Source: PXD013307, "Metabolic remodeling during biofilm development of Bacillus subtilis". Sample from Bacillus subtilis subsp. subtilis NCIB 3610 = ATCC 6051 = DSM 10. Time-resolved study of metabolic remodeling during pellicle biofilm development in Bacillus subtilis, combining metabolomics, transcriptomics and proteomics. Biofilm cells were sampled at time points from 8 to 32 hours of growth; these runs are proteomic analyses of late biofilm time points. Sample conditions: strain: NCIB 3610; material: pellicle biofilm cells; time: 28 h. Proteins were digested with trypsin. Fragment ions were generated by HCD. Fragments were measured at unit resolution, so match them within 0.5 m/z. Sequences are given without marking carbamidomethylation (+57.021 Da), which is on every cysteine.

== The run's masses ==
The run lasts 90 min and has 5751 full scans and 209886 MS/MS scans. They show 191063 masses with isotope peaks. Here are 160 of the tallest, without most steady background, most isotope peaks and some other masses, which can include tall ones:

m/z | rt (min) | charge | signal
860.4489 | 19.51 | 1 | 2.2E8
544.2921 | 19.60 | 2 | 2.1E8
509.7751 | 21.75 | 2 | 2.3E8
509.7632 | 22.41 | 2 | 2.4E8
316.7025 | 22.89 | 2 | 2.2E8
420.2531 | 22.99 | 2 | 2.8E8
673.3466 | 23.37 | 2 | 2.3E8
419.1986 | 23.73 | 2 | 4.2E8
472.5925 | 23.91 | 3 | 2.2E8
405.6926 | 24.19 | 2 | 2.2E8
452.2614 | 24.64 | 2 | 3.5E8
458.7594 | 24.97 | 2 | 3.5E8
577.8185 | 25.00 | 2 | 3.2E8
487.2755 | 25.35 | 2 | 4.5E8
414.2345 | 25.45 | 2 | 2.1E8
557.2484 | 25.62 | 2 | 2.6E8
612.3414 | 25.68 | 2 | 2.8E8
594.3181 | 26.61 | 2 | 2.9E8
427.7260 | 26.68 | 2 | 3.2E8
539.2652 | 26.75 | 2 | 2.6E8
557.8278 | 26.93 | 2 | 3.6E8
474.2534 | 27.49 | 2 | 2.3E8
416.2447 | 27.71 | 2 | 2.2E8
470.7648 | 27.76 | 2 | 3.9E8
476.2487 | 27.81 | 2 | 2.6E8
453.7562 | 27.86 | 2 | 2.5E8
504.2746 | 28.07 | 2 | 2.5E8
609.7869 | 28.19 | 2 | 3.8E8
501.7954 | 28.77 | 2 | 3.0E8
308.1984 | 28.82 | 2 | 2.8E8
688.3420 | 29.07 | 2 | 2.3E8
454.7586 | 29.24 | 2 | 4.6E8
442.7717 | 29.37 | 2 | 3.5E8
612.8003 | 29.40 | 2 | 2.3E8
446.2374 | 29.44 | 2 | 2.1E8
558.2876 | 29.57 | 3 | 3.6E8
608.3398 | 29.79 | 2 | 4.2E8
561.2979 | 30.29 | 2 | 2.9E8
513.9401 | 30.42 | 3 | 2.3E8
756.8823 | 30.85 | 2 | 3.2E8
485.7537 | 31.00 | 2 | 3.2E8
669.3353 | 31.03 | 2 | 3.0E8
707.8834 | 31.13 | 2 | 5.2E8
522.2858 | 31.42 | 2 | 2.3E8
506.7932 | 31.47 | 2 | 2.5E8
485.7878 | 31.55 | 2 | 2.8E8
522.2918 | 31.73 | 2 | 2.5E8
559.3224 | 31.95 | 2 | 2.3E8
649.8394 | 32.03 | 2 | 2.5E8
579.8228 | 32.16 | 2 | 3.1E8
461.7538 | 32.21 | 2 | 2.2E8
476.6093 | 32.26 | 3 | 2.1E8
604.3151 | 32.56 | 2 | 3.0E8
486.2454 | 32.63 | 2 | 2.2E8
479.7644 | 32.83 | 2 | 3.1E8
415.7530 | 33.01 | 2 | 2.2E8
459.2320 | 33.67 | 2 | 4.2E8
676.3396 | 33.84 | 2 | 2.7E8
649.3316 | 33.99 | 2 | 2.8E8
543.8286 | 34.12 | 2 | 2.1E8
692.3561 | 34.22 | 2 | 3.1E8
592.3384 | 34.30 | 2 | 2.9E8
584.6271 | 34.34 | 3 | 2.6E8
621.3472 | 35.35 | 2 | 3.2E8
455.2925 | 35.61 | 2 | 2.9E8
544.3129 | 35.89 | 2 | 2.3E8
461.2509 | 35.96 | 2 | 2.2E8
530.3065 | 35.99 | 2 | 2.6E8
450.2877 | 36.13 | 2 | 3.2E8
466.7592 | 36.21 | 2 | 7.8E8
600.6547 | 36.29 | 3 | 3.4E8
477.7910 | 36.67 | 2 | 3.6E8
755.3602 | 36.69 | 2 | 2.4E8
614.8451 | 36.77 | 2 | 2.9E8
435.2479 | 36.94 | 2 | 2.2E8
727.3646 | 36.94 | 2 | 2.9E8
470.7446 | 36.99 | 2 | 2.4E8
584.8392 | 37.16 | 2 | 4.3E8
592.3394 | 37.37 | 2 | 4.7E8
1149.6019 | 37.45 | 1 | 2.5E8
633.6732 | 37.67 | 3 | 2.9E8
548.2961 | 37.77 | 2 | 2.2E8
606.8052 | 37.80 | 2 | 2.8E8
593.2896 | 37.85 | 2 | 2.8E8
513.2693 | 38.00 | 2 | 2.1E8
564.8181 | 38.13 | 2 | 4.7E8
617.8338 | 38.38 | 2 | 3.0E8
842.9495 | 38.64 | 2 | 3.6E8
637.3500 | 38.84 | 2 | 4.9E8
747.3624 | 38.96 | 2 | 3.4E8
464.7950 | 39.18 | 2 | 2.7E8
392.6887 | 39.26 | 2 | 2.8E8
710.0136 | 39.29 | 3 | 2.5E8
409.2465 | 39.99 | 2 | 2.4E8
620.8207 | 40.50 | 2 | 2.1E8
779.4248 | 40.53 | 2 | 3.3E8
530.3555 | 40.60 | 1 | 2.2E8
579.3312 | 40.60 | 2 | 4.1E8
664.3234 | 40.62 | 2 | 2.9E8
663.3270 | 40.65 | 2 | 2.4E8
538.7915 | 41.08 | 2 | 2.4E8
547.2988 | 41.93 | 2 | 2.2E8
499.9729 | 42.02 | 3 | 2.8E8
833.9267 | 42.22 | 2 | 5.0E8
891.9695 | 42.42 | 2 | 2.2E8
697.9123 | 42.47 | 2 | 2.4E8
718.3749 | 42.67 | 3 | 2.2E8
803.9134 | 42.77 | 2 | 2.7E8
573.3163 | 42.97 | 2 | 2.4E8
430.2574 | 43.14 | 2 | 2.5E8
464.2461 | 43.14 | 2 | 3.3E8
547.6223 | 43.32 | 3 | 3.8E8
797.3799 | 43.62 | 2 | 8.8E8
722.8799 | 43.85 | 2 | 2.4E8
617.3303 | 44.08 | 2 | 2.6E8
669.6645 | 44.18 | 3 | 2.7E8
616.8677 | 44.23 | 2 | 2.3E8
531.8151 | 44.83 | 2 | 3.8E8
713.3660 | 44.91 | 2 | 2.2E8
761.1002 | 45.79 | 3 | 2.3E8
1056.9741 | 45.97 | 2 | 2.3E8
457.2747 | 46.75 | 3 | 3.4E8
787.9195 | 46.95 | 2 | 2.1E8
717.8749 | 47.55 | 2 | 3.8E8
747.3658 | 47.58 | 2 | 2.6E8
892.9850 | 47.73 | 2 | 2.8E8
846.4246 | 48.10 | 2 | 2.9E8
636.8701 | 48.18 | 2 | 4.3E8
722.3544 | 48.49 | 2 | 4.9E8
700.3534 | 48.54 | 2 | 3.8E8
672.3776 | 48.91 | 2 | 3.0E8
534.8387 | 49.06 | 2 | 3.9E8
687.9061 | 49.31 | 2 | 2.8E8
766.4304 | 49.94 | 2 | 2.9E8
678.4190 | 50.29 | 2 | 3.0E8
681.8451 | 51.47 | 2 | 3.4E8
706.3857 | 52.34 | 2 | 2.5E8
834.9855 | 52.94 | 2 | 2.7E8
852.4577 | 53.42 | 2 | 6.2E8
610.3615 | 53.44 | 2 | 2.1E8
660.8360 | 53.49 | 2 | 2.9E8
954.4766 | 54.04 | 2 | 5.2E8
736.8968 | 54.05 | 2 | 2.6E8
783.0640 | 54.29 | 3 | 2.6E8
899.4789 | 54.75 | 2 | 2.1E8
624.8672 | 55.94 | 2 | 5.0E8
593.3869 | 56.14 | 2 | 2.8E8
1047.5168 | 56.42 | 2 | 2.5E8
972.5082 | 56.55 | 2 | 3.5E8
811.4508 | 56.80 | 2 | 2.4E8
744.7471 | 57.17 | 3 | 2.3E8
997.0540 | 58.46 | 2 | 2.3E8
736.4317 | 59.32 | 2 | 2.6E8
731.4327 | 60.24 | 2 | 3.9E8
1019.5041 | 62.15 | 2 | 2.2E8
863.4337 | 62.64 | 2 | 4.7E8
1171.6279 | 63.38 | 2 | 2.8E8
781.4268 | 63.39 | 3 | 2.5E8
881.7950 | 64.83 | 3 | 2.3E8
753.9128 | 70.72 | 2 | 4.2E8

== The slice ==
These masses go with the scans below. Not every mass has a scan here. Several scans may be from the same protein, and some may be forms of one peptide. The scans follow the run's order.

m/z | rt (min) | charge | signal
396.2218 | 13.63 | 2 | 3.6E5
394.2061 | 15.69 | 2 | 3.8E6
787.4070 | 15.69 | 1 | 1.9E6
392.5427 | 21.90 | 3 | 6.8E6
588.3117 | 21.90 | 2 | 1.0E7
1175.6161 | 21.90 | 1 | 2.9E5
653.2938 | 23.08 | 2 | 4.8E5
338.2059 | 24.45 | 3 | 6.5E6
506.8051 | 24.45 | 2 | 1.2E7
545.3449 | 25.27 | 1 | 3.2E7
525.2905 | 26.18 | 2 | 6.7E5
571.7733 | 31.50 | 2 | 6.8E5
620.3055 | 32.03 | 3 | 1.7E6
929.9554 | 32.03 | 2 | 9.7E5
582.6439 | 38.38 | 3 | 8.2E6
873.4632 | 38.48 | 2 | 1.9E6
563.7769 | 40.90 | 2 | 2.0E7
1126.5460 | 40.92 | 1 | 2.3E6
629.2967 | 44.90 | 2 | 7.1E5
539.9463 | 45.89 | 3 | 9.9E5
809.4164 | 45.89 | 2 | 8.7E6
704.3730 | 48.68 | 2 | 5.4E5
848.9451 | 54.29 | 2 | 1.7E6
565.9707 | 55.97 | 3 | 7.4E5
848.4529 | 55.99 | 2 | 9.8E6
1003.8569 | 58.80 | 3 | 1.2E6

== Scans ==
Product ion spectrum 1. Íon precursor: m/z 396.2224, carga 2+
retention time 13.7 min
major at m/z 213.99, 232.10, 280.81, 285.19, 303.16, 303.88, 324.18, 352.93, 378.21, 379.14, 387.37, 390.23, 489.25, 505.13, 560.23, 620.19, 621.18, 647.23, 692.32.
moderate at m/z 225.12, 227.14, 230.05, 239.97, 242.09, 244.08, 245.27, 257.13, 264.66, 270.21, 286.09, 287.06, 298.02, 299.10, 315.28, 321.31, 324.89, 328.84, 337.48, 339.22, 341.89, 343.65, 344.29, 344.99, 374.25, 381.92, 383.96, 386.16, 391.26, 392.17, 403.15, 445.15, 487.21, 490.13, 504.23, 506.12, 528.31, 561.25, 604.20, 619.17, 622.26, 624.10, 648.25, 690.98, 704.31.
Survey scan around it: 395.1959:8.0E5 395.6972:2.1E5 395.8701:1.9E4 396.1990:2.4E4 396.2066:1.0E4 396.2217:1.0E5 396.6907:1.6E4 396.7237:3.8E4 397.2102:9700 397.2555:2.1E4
Ion assignments:
- 303.16: y(2) +KR
- 390.23: y(3) +S
- 489.25: y(4) +V
- 560.23: y(5) +A
- 280.81: y(5) 2+
- 647.23: y(6) +S
- 324.18: y(6) 2+
- 704.31: y(7) +G
- 352.93: y(7) 2+
- 232.10: b(3) +SGS
- 213.99: b(3)-H2O
- 285.19: y(2)-H2O or b(4)-H2O
- 387.37: precursor-H2O 2+
- 391.26: y(3) 13C
- 490.13: y(4) 13C
- 561.25: y(5) 13C
- 648.25: y(6) 13C
First choice: SGSAVSKR
How sure: firm, 99%
From: ATP synthase subunit delta (atpH, P37811)

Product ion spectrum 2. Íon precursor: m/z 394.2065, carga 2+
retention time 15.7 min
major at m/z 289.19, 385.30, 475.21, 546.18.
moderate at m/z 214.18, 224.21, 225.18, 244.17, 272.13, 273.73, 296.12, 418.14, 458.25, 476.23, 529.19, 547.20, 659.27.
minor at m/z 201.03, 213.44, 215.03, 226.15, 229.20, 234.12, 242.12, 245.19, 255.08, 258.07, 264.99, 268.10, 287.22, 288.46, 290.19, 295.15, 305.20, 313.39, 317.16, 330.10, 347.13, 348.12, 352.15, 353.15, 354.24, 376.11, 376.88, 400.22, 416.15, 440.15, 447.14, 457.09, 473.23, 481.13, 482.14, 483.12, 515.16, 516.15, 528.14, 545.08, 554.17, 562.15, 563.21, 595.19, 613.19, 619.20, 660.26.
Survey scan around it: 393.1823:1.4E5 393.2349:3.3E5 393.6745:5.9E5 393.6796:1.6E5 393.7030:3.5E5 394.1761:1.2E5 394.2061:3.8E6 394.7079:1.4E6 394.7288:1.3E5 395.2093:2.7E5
Ion assignments:
- 289.19: y(2) +NR
- 418.14: y(3) +E
- 475.21: y(4) +G
- 546.18: y(5) +A
- 273.73: y(5) 2+
- 659.27: y(6) +L
- 242.12: b(2) +QL
- 272.13: y(2)-NH3
- 457.09: y(4)-H2O
- 458.25: y(4)-NH3
- 529.19: y(5)-NH3
- 224.21: b(2)-H2O
- 295.15: b(3)-H2O
- 296.12: b(3)-NH3
- 353.15: b(4)-NH3
- 481.13: b(5)-H2O
- 214.18: a(2)
- 385.30: precursor-H2O 2+
- 476.23: y(4) 13C
- 547.20: y(5) 13C
- 660.26: y(6) 13C
First choice: QLAGENR
How sure: firm, 99%
From: ATP synthase subunit delta (atpH, P37811)

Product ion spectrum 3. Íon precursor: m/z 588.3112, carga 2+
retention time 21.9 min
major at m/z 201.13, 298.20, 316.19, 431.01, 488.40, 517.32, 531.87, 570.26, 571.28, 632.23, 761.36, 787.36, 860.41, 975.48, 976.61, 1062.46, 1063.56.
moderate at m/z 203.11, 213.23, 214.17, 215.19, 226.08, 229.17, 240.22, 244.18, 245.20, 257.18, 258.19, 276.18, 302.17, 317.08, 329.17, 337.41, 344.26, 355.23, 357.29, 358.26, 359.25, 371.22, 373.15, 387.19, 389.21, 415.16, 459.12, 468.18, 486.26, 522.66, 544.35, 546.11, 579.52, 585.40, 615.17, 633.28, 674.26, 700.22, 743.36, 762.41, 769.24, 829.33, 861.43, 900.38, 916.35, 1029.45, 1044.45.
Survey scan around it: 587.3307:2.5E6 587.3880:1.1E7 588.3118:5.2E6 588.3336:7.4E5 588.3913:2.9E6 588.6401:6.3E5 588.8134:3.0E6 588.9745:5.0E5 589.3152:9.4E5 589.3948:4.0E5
Ion assignments:
- 276.18: y(2) +EK
- 389.21: y(3) +I
- 517.32: y(4) +K
- 632.23: y(5) +D
- 761.36: y(6) +E
- 860.41: y(7) +V
- 431.01: y(7) 2+
- 975.48: y(8) +D
- 488.40: y(8) 2+
- 1062.46: y(9) +S
- 531.87: y(9) 2+
- 201.13: b(2) +IS
- 316.19: b(3) +D
- 415.16: b(4) +V
- 544.35: b(5) +E
- 787.36: b(7) +DK
- 900.38: b(8) +I
- 1029.45: b(9) +E
- 258.19: y(2)-H2O
- 371.22: y(3)-H2O
- 743.36: y(6)-H2O
- 1044.45: y(9)-H2O
- 298.20: b(3)-H2O
- 387.19: a(4)
- 579.52: precursor-H2O 2+
- 633.28: y(5) 13C
- 762.41: y(6) 13C
- 861.43: y(7) 13C
- 976.61: y(8) 13C
- 1063.56: y(9) 13C
First choice: ISDVEDKIEK
How sure: firm, 99%
From: Protein YwqH (ywqH, P96720)

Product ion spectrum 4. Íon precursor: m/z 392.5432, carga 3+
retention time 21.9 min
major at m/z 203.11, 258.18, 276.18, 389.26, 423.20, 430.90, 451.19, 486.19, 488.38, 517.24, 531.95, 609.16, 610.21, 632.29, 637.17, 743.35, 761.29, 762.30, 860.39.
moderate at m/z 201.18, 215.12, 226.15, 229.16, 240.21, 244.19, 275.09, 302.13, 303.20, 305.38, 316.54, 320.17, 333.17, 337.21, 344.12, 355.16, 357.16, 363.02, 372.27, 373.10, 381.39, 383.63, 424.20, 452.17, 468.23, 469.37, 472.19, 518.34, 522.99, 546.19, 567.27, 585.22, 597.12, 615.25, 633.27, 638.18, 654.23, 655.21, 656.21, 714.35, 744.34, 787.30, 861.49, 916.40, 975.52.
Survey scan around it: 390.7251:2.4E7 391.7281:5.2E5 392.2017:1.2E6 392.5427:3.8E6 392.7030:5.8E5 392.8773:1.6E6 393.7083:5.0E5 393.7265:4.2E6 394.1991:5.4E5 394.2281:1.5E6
The same neutral mass as scan 3, at another charge and at about the same time. Shared peaks include scan 3's y(4), y(5), y(6), y(7), y(7) 2+, y(8), y(8) 2+ and y(9) 2+.
Ion assignments:
- 276.18: y(2) +EK
- 389.26: y(3) +I
- 517.24: y(4) +K
- 632.29: y(5) +D
- 316.54: y(5) 2+
- 761.29: y(6) +E
- 381.39: y(6) 2+
- 860.39: y(7) +V
- 430.90: y(7) 2+
- 975.52: y(8) +D
- 488.38: y(8) 2+
- 531.95: y(9) 2+ +S
- 201.18: b(2) +IS
- 787.30: b(7)
- 451.19: b(8) 2+ +I
- 258.18: y(2)-H2O
- 372.27: y(6)-H2O 2+ or y(3)-NH3
- 518.34: y(4) 13C
- 633.27: y(5) 13C
- 762.30: y(6) 13C
- 861.49: y(7) 13C
First choice: ISDVEDKIEK
How sure: firm, 99%
From: Protein YwqH (ywqH, P96720)

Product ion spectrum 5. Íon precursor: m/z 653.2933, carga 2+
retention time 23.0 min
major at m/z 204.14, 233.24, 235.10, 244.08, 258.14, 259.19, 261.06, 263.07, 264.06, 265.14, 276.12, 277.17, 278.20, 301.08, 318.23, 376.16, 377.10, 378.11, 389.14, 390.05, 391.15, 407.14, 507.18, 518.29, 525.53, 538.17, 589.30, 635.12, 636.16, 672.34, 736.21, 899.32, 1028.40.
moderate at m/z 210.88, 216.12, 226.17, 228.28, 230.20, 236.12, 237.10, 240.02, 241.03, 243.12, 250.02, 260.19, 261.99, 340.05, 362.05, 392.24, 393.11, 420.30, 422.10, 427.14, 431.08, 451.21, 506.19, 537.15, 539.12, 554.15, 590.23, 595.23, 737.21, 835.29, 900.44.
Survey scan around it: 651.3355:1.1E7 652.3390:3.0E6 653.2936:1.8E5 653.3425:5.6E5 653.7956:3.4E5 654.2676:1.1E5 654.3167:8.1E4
Ion assignments:
- 204.14: y(2) +GK
- 318.23: y(3) +N
- 518.29: y(5) +SI
- 589.30: y(6) +A
- 899.32: y(8) +YM[Oxidation]
- 1028.40: y(9) +E
- 278.20: b(2) +YN
- 407.14: b(3) +E
- 261.06: b(2)-NH3
- 389.14: b(3)-H2O
- 250.02: a(2)
- 590.23: y(6) 13C
- 900.44: y(8) 13C
First choice: YNEYM[Oxidation]ASINGK
How sure: firm, 99%
From: Protein YwqH (ywqH, P96720)

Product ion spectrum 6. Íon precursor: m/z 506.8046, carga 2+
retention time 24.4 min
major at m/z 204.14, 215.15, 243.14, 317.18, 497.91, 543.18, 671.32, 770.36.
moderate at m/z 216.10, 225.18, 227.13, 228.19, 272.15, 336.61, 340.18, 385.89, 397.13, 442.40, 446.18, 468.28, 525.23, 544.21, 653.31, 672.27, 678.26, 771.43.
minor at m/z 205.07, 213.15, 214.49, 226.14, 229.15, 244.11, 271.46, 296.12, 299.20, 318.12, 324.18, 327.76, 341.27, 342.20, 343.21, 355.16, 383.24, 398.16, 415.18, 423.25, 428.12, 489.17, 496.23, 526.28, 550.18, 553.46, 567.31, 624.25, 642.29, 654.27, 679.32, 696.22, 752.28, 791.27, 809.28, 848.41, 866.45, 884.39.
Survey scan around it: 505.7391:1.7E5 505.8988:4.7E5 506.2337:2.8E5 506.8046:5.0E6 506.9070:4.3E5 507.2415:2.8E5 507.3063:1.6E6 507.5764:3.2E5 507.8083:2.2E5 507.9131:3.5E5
Ion assignments:
- 204.14: y(2) +GK
- 317.18: y(3) +L
- 446.18: y(4) +E
- 543.18: y(5) +P
- 272.15: y(5) 2+
- 671.32: y(6) +K
- 336.61: y(6) 2+
- 770.36: y(7) +V
- 385.89: y(7) 2+
- 442.40: y(8) 2+ +I
- 243.14: b(2) +EI
- 342.20: b(3) +V
- 567.31: b(5) +KP
- 696.22: b(6) +E
- 809.28: b(7) +L
- 299.20: y(3)-H2O
- 428.12: y(4)-H2O
- 525.23: y(5)-H2O
- 653.31: y(6)-H2O
- 225.18: b(2)-H2O
- 324.18: b(3)-H2O
- 678.26: b(6)-H2O
- 848.41: b(8)-H2O
- 215.15: a(2)
- 497.91: precursor-H2O 2+
- 544.21: y(5) 13C
- 672.27: y(6) 13C
- 771.43: y(7) 13C
First choice: EIVKPELGK
How sure: firm, 99%
From: Protein YwqH (ywqH, P96720)

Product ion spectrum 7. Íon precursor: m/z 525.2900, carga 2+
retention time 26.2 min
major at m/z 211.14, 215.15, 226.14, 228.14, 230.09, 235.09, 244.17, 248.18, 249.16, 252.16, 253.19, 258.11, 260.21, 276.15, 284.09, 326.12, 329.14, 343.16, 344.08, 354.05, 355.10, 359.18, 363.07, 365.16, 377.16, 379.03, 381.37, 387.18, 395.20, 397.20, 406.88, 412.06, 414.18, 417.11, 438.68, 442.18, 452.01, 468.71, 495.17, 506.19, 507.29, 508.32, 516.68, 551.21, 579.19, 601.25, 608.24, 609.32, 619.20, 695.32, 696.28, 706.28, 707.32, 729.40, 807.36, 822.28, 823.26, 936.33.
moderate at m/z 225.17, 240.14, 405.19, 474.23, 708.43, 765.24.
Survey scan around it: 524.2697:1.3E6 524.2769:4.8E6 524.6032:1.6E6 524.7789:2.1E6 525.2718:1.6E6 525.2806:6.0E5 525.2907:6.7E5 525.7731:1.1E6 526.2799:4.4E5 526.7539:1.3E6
Ion assignments:
- 244.17: y(2) +PK
- 381.37: y(3) +H
- 495.17: y(4) +N
- 248.18: y(4) 2+
- 608.24: y(5) +L
- 707.32: y(6) +V
- 822.28: y(7) +D
- 936.33: y(8) +N
- 468.71: y(8) 2+
- 228.14: b(2) +LN
- 343.16: b(3) +D
- 442.18: b(4) +V
- 226.14: y(2)-H2O
- 363.07: y(3)-H2O
- 326.12: b(3)-NH3
- 609.32: y(5) 13C
- 708.43: y(6) 13C
- 823.26: y(7) 13C
First choice: LNDVLNHPK
How sure: firm, 99%
From: ATP synthase subunit delta (atpH, P37811)

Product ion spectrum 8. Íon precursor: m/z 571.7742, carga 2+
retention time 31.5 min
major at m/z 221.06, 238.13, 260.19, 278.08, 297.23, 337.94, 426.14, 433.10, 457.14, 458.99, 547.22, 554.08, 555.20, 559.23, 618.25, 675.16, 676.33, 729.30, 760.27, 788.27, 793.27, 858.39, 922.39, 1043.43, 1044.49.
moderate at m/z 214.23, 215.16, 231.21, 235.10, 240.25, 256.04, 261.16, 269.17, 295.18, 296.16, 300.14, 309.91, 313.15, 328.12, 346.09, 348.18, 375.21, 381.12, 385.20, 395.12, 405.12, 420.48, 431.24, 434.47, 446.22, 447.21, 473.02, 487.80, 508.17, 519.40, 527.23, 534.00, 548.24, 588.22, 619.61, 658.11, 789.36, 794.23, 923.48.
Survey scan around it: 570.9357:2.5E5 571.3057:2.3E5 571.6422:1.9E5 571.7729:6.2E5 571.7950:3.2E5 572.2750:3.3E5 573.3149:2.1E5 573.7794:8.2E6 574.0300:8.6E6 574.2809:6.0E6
Ion assignments:
- 260.19: y(2) +IK
- 375.21: y(3) +D
- 446.22: y(4) +A
- 559.23: y(5) +L
- 793.27: y(7) +SM[Oxidation]
- 922.39: y(8) +E
- 221.06: b(2) +GY
- 794.23: y(7) 13C
- 923.48: y(8) 13C
First choice: GYESM[Oxidation]LADIK
How sure: good, 90%
From: Protein YwqH (ywqH, P96720)

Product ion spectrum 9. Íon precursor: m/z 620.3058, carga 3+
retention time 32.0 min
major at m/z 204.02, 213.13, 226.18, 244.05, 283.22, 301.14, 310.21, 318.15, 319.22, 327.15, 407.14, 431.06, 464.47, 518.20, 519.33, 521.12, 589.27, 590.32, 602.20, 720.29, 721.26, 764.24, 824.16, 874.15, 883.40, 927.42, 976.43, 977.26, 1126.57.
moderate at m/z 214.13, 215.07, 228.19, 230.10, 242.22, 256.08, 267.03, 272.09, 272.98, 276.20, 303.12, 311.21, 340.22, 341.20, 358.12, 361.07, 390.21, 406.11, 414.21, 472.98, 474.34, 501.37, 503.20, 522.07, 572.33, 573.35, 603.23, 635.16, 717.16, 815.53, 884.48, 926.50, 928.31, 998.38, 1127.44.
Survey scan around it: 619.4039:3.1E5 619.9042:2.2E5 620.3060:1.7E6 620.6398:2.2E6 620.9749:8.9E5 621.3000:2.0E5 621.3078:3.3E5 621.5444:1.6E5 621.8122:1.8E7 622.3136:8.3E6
Against scan 5, this peptide measures about 553.32 Da heavier. Shared peaks include that scan's y(2), y(3), y(5) and y(6).
Ion assignments:
- 204.02: y(2) +GK
- 318.15: y(3) +N
- 518.20: y(5) +SI
- 589.27: y(6) +A
- 720.29: y(7) +M
- 883.40: y(8) +Y
- 1126.57: y(10) +NE
- 824.16: y(14) 2+
- 213.13: b(2) +IV
- 327.15: b(3) +N
- 976.43: b(8)
- 301.14: y(3)-NH3
- 414.21: y(4)-NH3 or a(4)
- 519.33: y(5) 13C
- 590.32: y(6) 13C
- 721.26: y(7) 13C
- 1127.44: y(10) 13C
First choice: IVNDKYNEYMASINGK
How sure: firm, 99%
From: Protein YwqH (ywqH, P96720)

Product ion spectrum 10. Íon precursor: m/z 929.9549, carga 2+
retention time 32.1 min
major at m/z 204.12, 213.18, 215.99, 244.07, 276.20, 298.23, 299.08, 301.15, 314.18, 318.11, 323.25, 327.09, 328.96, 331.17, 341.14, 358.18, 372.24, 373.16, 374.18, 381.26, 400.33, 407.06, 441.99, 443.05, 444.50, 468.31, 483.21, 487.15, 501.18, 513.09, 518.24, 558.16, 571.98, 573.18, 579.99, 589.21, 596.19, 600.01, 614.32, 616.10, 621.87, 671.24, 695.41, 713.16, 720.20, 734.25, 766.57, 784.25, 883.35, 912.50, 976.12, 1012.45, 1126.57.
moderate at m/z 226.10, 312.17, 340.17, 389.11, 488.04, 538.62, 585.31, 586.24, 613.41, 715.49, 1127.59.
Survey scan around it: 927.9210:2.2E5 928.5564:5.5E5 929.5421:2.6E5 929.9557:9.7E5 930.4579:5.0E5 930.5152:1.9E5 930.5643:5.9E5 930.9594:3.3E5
The same neutral mass as scan 9, at another charge and at about the same time. The peaks in common include scan 9's b(3), y(2), y(3), y(5), y(6), y(7), y(8) and y(10).
Ion assignments:
- 204.12: y(2) +GK
- 318.11: y(3) +N
- 518.24: y(5) +SI
- 589.21: y(6) +A
- 720.20: y(7) +M
- 883.35: y(8) +Y
- 1012.45: y(9) +E
- 1126.57: y(10) +N
- 213.18: b(2) +IV
- 327.09: b(3) +N
- 671.24: b(11) 2+
- 1127.59: y(10) 13C
First choice: IVNDKYNEYMASINGK
How sure: firm, 99%
From: Protein YwqH (ywqH, P96720)

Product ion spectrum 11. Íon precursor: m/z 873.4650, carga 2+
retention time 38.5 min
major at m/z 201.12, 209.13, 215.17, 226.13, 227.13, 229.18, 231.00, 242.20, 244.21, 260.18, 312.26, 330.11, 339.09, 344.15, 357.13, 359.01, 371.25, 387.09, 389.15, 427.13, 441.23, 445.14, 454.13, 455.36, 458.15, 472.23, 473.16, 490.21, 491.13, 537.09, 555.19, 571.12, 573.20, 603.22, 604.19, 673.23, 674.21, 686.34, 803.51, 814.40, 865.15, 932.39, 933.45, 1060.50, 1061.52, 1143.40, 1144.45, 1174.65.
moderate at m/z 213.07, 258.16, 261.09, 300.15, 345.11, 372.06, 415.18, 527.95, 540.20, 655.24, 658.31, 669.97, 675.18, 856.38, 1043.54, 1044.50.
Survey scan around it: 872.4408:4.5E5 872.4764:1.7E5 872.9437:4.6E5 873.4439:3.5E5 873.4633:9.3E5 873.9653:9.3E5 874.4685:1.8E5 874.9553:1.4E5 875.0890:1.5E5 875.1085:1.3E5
Ion assignments:
- 260.18: y(2) +IK
- 389.15: y(3) +E
- 490.21: y(4) +T
- 603.22: y(5) +I
- 674.21: y(6) +A
- 803.51: y(7) +E
- 932.39: y(8) +E
- 1060.50: y(9) +Q
- 244.21: b(2) +KD
- 357.13: b(3) +I
- 472.23: b(4) +D
- 573.20: b(5) +T
- 686.34: b(6) +L
- 814.40: b(7) +Q
- 1143.40: b(10) +EEA
- 242.20: y(2)-H2O
- 226.13: b(2)-H2O
- 339.09: b(3)-H2O
- 454.13: b(4)-H2O
- 555.19: b(5)-H2O
- 658.31: a(6)
First choice: KDIDTLQEEAITEIK
How sure: firm, 99%
From: Protein YwqH (ywqH, P96720)

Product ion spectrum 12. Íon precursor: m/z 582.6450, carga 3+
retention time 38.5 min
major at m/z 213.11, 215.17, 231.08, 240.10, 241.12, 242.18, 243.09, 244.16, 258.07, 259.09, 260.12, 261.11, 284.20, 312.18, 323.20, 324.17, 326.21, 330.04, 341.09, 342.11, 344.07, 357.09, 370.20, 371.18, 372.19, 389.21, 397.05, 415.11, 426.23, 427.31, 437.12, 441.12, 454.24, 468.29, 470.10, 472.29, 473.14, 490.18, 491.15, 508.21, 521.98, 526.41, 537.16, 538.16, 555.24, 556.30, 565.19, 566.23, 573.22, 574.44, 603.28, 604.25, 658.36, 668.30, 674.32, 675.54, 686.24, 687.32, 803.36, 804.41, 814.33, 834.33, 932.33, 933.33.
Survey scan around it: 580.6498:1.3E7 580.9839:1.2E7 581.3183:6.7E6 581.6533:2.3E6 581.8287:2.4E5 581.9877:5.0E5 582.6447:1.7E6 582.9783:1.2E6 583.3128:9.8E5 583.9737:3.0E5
The same neutral mass as scan 11, at another charge and at about the same time. Shared peaks include that scan's b(7), y(2), y(3), y(4), y(5), y(6), y(7) and y(8).
Ion assignments:
- 260.12: y(2) +IK
- 389.21: y(3) +E
- 490.18: y(4) +T
- 603.28: y(5) +I
- 674.32: y(6) +A
- 803.36: y(7) +E
- 932.33: y(8) +E
- 357.09: b(3) +KDI
- 573.22: b(5) +DT
- 686.24: b(6) +L
- 814.33: b(7) +Q
- 537.16: b(9) 2+ +EE
- 454.24: b(4)-H2O
- 555.24: b(5)-H2O
- 668.30: b(6)-H2O
- 472.29: b(8) 2+ or b(4)
- 556.30: b(5)-H2O 13C
- 604.25: y(5) 13C
- 804.41: y(7) 13C
First choice: KDIDTLQEEAITEIK
How sure: firm, 99%
From: Protein YwqH (ywqH, P96720)

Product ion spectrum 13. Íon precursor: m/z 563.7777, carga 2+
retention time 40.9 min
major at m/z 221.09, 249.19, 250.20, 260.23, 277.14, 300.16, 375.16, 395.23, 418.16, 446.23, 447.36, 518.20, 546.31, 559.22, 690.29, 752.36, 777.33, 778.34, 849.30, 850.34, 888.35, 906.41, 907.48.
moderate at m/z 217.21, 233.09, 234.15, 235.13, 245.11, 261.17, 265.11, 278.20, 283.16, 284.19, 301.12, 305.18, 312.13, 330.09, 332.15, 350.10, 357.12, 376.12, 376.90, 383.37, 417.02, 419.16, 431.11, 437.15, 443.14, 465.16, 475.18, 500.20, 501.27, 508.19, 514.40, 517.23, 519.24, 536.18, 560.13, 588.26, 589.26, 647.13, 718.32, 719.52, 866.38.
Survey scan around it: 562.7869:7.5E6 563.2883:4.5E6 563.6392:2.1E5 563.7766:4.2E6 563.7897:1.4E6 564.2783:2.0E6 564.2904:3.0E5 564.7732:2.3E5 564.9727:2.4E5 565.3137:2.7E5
Against scan 8, the neutral mass is about 15.99 Da lighter. Shared peaks include that scan's b(2), y(2), y(3), y(4) and y(5). Shifted by that mass: that scan's y(7) to 777.33, y(8) to 906.41.
Ion assignments:
- 260.23: y(2) +IK
- 375.16: y(3) +D
- 446.23: y(4) +A
- 559.22: y(5) +L
- 690.29: y(6) +M
- 777.33: y(7) +S
- 906.41: y(8) +E
- 221.09: b(2) +GY
- 350.10: b(3) +E
- 437.15: b(4) +S
- 752.36: b(7) +MLA
- 357.12: y(3)-H2O
- 888.35: y(8)-H2O
- 332.15: b(3)-H2O
- 849.30: b(8)-H2O
- 376.12: y(3) 13C
- 560.13: y(5) 13C
- 778.34: y(7) 13C
- 907.48: y(8) 13C
First choice: GYESMLADIK
How sure: firm, 99%
From: Protein YwqH (ywqH, P96720)

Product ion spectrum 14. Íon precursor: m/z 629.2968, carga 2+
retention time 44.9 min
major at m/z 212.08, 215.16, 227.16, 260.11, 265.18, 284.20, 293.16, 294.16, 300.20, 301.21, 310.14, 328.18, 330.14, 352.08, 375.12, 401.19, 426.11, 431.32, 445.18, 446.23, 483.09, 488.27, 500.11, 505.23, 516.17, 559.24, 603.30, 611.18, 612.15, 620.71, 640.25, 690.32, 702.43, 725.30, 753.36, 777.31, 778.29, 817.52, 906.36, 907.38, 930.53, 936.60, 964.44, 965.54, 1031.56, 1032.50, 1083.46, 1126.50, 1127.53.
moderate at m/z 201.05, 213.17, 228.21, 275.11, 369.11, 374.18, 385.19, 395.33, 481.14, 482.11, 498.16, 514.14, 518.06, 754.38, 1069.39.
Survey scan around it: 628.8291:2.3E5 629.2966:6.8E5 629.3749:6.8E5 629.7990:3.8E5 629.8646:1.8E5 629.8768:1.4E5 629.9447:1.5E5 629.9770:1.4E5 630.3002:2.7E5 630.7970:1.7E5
Relative to scan 13, this peptide measures about 131.04 Da heavier. The peaks in common include that scan's y(2), y(3), y(4), y(5), y(6), y(7) and y(8). Shifted by that mass: scan 13's b(2) to 352.08 (b(3) here), b(3) to 481.14 (b(4) here).
Ion assignments:
- 260.11: y(2) +IK
- 375.12: y(3) +D
- 446.23: y(4) +A
- 559.24: y(5) +L
- 690.32: y(6) +M
- 777.31: y(7) +S
- 906.36: y(8) +E
- 1069.39: y(9) +Y
- 1126.50: y(10) +G
- 352.08: b(3) +MGY
- 481.14: b(4) +E
- 778.29: y(7) 13C
- 907.38: y(8) 13C
- 1127.53: y(10) 13C
First choice: MGYESMLADIK
How sure: firm, 99%
From: Protein YwqH (ywqH, P96720)

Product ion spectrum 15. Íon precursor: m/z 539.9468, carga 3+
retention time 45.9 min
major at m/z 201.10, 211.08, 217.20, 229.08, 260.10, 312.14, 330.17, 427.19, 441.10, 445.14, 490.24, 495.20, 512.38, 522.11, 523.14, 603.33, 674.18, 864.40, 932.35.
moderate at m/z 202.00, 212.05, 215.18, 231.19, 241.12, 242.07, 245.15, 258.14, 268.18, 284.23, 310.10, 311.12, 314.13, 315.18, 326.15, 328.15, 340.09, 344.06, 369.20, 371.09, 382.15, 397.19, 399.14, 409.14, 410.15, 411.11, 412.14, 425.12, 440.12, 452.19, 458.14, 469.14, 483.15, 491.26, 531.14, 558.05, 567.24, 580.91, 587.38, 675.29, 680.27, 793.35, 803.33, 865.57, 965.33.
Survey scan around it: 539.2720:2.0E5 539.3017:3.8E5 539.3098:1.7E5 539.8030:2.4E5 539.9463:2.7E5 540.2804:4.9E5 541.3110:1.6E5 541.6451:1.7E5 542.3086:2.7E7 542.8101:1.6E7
Against scan 12, the neutral mass is about 128.09 Da lighter. The peaks in common include scan 12's y(2), y(4), y(5), y(6), y(7) and y(8). Moved by the same mass: that scan's b(3) to 229.08 (b(2) here), b(5) to 445.14 (b(4) here).
Ion assignments:
- 260.10: y(2) +IK
- 490.24: y(4) +TE
- 603.33: y(5) +I
- 674.18: y(6) +A
- 803.33: y(7) +E
- 932.35: y(8) +E
- 587.38: y(10) 2+ +LQ
- 229.08: b(2) +DI
- 344.06: b(3) +D
- 445.14: b(4) +T
- 211.08: b(2)-H2O
- 427.19: b(4)-H2O
- 201.10: a(2)
- 491.26: y(4) 13C
- 675.29: y(6) 13C
First choice: DIDTLQEEAITEIK
How sure: firm, 99%
From: Protein YwqH (ywqH, P96720)

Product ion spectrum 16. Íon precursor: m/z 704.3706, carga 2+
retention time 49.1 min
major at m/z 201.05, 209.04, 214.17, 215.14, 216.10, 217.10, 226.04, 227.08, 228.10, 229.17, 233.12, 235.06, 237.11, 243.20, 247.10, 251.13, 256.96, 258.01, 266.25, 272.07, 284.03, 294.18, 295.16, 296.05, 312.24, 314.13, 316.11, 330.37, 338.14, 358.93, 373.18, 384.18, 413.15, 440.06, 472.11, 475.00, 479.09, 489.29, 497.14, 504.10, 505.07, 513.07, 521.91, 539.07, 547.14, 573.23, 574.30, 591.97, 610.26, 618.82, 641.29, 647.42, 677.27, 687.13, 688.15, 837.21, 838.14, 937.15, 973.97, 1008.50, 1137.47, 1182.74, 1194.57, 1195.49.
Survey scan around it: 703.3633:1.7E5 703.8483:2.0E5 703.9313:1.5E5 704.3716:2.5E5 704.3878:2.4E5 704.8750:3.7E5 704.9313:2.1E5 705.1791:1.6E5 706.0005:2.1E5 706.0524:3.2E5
Ion assignments: none made
First choice: unknown

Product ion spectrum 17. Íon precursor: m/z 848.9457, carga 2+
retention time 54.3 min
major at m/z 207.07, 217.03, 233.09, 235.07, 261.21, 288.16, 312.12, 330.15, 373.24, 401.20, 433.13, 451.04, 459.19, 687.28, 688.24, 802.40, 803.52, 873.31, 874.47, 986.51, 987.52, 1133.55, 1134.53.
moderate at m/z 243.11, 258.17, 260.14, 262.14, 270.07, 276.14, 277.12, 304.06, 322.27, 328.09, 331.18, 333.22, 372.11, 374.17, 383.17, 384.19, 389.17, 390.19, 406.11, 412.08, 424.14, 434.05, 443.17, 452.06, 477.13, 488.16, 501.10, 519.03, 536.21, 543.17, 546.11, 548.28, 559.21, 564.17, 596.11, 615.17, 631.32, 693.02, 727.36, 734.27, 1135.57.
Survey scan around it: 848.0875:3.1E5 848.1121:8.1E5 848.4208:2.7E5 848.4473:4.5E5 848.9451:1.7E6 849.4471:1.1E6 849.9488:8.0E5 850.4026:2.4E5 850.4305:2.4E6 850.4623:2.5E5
Ion assignments:
- 260.14: y(2) +LK
- 373.24: y(3) +L
- 488.16: y(4) +D
- 559.21: y(5) +A
- 687.28: y(7) +GA
- 802.40: y(8) +N[Deamidated]
- 873.31: y(9) +A
- 986.51: y(10) +I
- 1133.55: y(11) +F
- 235.07: b(2) +YA
- 451.04: b(4) +SE
- 564.17: b(5) +L
- 243.11: y(2)-NH3
- 217.03: b(2)-H2O
- 304.06: b(3)-H2O
- 433.13: b(4)-H2O
- 546.11: b(5)-H2O
- 207.07: a(2)
- 536.21: a(5)
First choice: YASELFIAN[Deamidated]GAADLLK
How sure: good, 95%
From: Protein YwqH (ywqH, P96720)

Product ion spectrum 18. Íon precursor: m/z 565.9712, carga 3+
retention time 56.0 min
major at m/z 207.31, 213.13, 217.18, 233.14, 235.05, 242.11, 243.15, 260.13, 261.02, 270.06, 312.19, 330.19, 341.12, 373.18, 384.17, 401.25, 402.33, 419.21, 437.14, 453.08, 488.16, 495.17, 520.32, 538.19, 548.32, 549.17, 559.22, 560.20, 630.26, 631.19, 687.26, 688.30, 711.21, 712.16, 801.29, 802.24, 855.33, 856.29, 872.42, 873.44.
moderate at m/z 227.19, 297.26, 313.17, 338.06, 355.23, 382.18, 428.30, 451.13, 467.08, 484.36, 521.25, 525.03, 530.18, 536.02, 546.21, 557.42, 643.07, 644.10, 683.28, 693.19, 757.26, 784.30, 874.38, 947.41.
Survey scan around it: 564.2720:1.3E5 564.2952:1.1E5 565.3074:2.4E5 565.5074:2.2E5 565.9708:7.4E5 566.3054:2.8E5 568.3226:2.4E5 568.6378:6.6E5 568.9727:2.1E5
Compared with scan 17, the neutral mass is about 0.99 Da lighter. Shared peaks include that scan's b(2), b(4), y(2), y(3), y(4), y(5) and y(7).
Ion assignments:
- 260.13: y(2) +LK
- 373.18: y(3) +L
- 488.16: y(4) +D
- 559.22: y(5) +A
- 630.26: y(6) +A
- 687.26: y(7) +G
- 801.29: y(8) +N
- 401.25: y(8) 2+
- 872.42: y(9) +A
- 437.14: y(9) 2+
- 235.05: b(2) +YA
- 451.13: b(4) +SE
- 711.21: b(6) +LF
- 242.11: y(2)-H2O
- 784.30: y(8)-NH3
- 693.19: b(6)-H2O
- 683.28: a(6)
- 560.20: y(5) 13C
- 712.16: b(6) 13C
- 802.24: y(8) 13C
- 873.44: y(9) 13C
First choice: YASELFIANGAADLLK
How sure: firm, 99%
From: Protein YwqH (ywqH, P96720)

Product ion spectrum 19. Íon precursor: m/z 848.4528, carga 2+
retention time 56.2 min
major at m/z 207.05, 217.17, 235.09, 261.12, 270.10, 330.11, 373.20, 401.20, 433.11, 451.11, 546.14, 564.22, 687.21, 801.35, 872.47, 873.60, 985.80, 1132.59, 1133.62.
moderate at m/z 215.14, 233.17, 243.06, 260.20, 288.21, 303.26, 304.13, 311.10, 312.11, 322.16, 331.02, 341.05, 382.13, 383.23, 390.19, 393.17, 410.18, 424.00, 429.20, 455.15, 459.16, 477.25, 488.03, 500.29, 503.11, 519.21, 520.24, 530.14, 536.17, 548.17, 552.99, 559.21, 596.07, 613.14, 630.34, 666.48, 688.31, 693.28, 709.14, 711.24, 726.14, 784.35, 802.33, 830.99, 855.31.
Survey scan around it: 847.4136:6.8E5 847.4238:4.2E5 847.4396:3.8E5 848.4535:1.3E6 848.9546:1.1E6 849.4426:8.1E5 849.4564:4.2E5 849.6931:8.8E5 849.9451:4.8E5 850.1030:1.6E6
The same neutral mass as scan 18, in a different charge state and at about the same time. Shared peaks include scan 18's y(2), y(3), y(5), y(6), y(7), y(8), y(8) 2+ and y(9).
Ion assignments:
- 260.20: y(2) +LK
- 373.20: y(3) +L
- 559.21: y(5) +AD
- 630.34: y(6) +A
- 687.21: y(7) +G
- 801.35: y(8) +N
- 401.20: y(8) 2+
- 872.47: y(9) +A
- 1132.59: y(11) +FI
- 235.09: b(2) +YA
- 322.16: b(3) +S
- 451.11: b(4) +E
- 564.22: b(5) +L
- 711.24: b(6) +F
- 784.35: y(8)-NH3
- 217.17: b(2)-H2O
- 304.13: b(3)-H2O
- 433.11: b(4)-H2O
- 546.14: b(5)-H2O
- 693.28: b(6)-H2O
- 207.05: a(2)
- 536.17: a(5)
- 688.31: y(7) 13C
- 802.33: y(8) 13C
- 873.60: y(9) 13C
- 1133.62: y(11) 13C
First choice: YASELFIANGAADLLK
How sure: firm, 99%
From: Protein YwqH (ywqH, P96720)

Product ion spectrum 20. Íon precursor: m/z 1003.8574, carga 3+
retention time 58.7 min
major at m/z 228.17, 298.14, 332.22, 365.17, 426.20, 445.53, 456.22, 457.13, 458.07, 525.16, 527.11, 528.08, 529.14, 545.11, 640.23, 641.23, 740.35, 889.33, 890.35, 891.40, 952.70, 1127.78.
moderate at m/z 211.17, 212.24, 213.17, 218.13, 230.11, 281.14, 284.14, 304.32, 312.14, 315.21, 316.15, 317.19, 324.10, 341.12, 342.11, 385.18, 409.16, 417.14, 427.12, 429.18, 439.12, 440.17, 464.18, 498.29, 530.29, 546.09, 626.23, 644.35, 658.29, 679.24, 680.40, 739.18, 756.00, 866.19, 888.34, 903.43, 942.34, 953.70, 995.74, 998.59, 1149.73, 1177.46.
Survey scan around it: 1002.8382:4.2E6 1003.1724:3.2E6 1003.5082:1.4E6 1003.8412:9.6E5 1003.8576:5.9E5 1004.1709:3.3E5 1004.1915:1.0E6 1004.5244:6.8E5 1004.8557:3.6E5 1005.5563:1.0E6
Ion assignments:
- 218.13: y(2) +AK
- 365.17: y(3) +F
- 464.18: y(4) +V
- 679.24: y(6) +SQ
- 889.33: y(8) +PL
- 888.34: y(16) 2+
- 952.70: y(17) 2+ +K
- 230.11: b(2) +QT
- 545.11: b(5) +EDA
- 658.29: b(6) +I
- 341.12: b(3)-H2O
- 457.13: b(4)-NH3
- 527.11: b(5)-H2O
- 528.08: b(5)-NH3
- 641.23: b(6)-NH3
- 458.07: b(4)-NH3 13C
- 529.14: b(5)-NH3 13C
- 546.09: b(5) 13C
- 890.35: y(8) 13C
First choice: QTEDAIVYSVKPLTDAEM[Oxidation]LPLSQVFAK
How sure: good, 90%
From: ATP synthase subunit delta (atpH, P37811)

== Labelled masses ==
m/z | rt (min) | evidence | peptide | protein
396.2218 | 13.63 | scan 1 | SGSAVSKR | atpH
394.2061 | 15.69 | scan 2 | QLAGENR | atpH
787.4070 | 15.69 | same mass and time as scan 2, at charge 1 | QLAGENR | atpH
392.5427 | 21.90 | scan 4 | ISDVEDKIEK | ywqH
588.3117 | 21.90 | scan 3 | ISDVEDKIEK | ywqH
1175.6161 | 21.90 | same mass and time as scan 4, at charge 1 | ISDVEDKIEK | ywqH
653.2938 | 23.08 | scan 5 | YNEYM[Oxidation]ASINGK | ywqH
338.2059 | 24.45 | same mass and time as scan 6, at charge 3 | EIVKPELGK | ywqH
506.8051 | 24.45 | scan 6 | EIVKPELGK | ywqH
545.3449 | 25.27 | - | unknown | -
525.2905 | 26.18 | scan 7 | LNDVLNHPK | atpH
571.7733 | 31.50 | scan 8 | GYESM[Oxidation]LADIK | ywqH
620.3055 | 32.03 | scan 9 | IVNDKYNEYMASINGK | ywqH
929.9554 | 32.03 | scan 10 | IVNDKYNEYMASINGK | ywqH
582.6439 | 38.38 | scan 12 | KDIDTLQEEAITEIK | ywqH
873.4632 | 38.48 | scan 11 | KDIDTLQEEAITEIK | ywqH
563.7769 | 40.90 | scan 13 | GYESMLADIK | ywqH
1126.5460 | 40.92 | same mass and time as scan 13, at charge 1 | GYESMLADIK | ywqH
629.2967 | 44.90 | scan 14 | MGYESMLADIK | ywqH
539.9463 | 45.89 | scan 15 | DIDTLQEEAITEIK | ywqH
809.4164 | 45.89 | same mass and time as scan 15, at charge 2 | DIDTLQEEAITEIK | ywqH
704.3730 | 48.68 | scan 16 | unknown | -
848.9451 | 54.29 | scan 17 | YASELFIAN[Deamidated]GAADLLK | ywqH
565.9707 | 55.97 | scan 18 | YASELFIANGAADLLK | ywqH
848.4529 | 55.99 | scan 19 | YASELFIANGAADLLK | ywqH
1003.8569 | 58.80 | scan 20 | QTEDAIVYSVKPLTDAEM[Oxidation]LPLSQVFAK | atpH

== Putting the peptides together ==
- Scans 1, 2, 7 and 20: 4 peptides of ATP synthase subunit delta (atpH, P37811). These scans cover residues 2-9, 44-52, 105-131 and 175-181 of its 181 residues.
- Scans 3, 4, 5, 6, 8, 9, 10, 11, 12, 13, 14, 15, 17, 18 and 19: 9 peptides of Protein YwqH (ywqH, P96720). These scans cover residues 1-11, 18-27, 33-56, 80-95 and 106-121 of its 140 residues.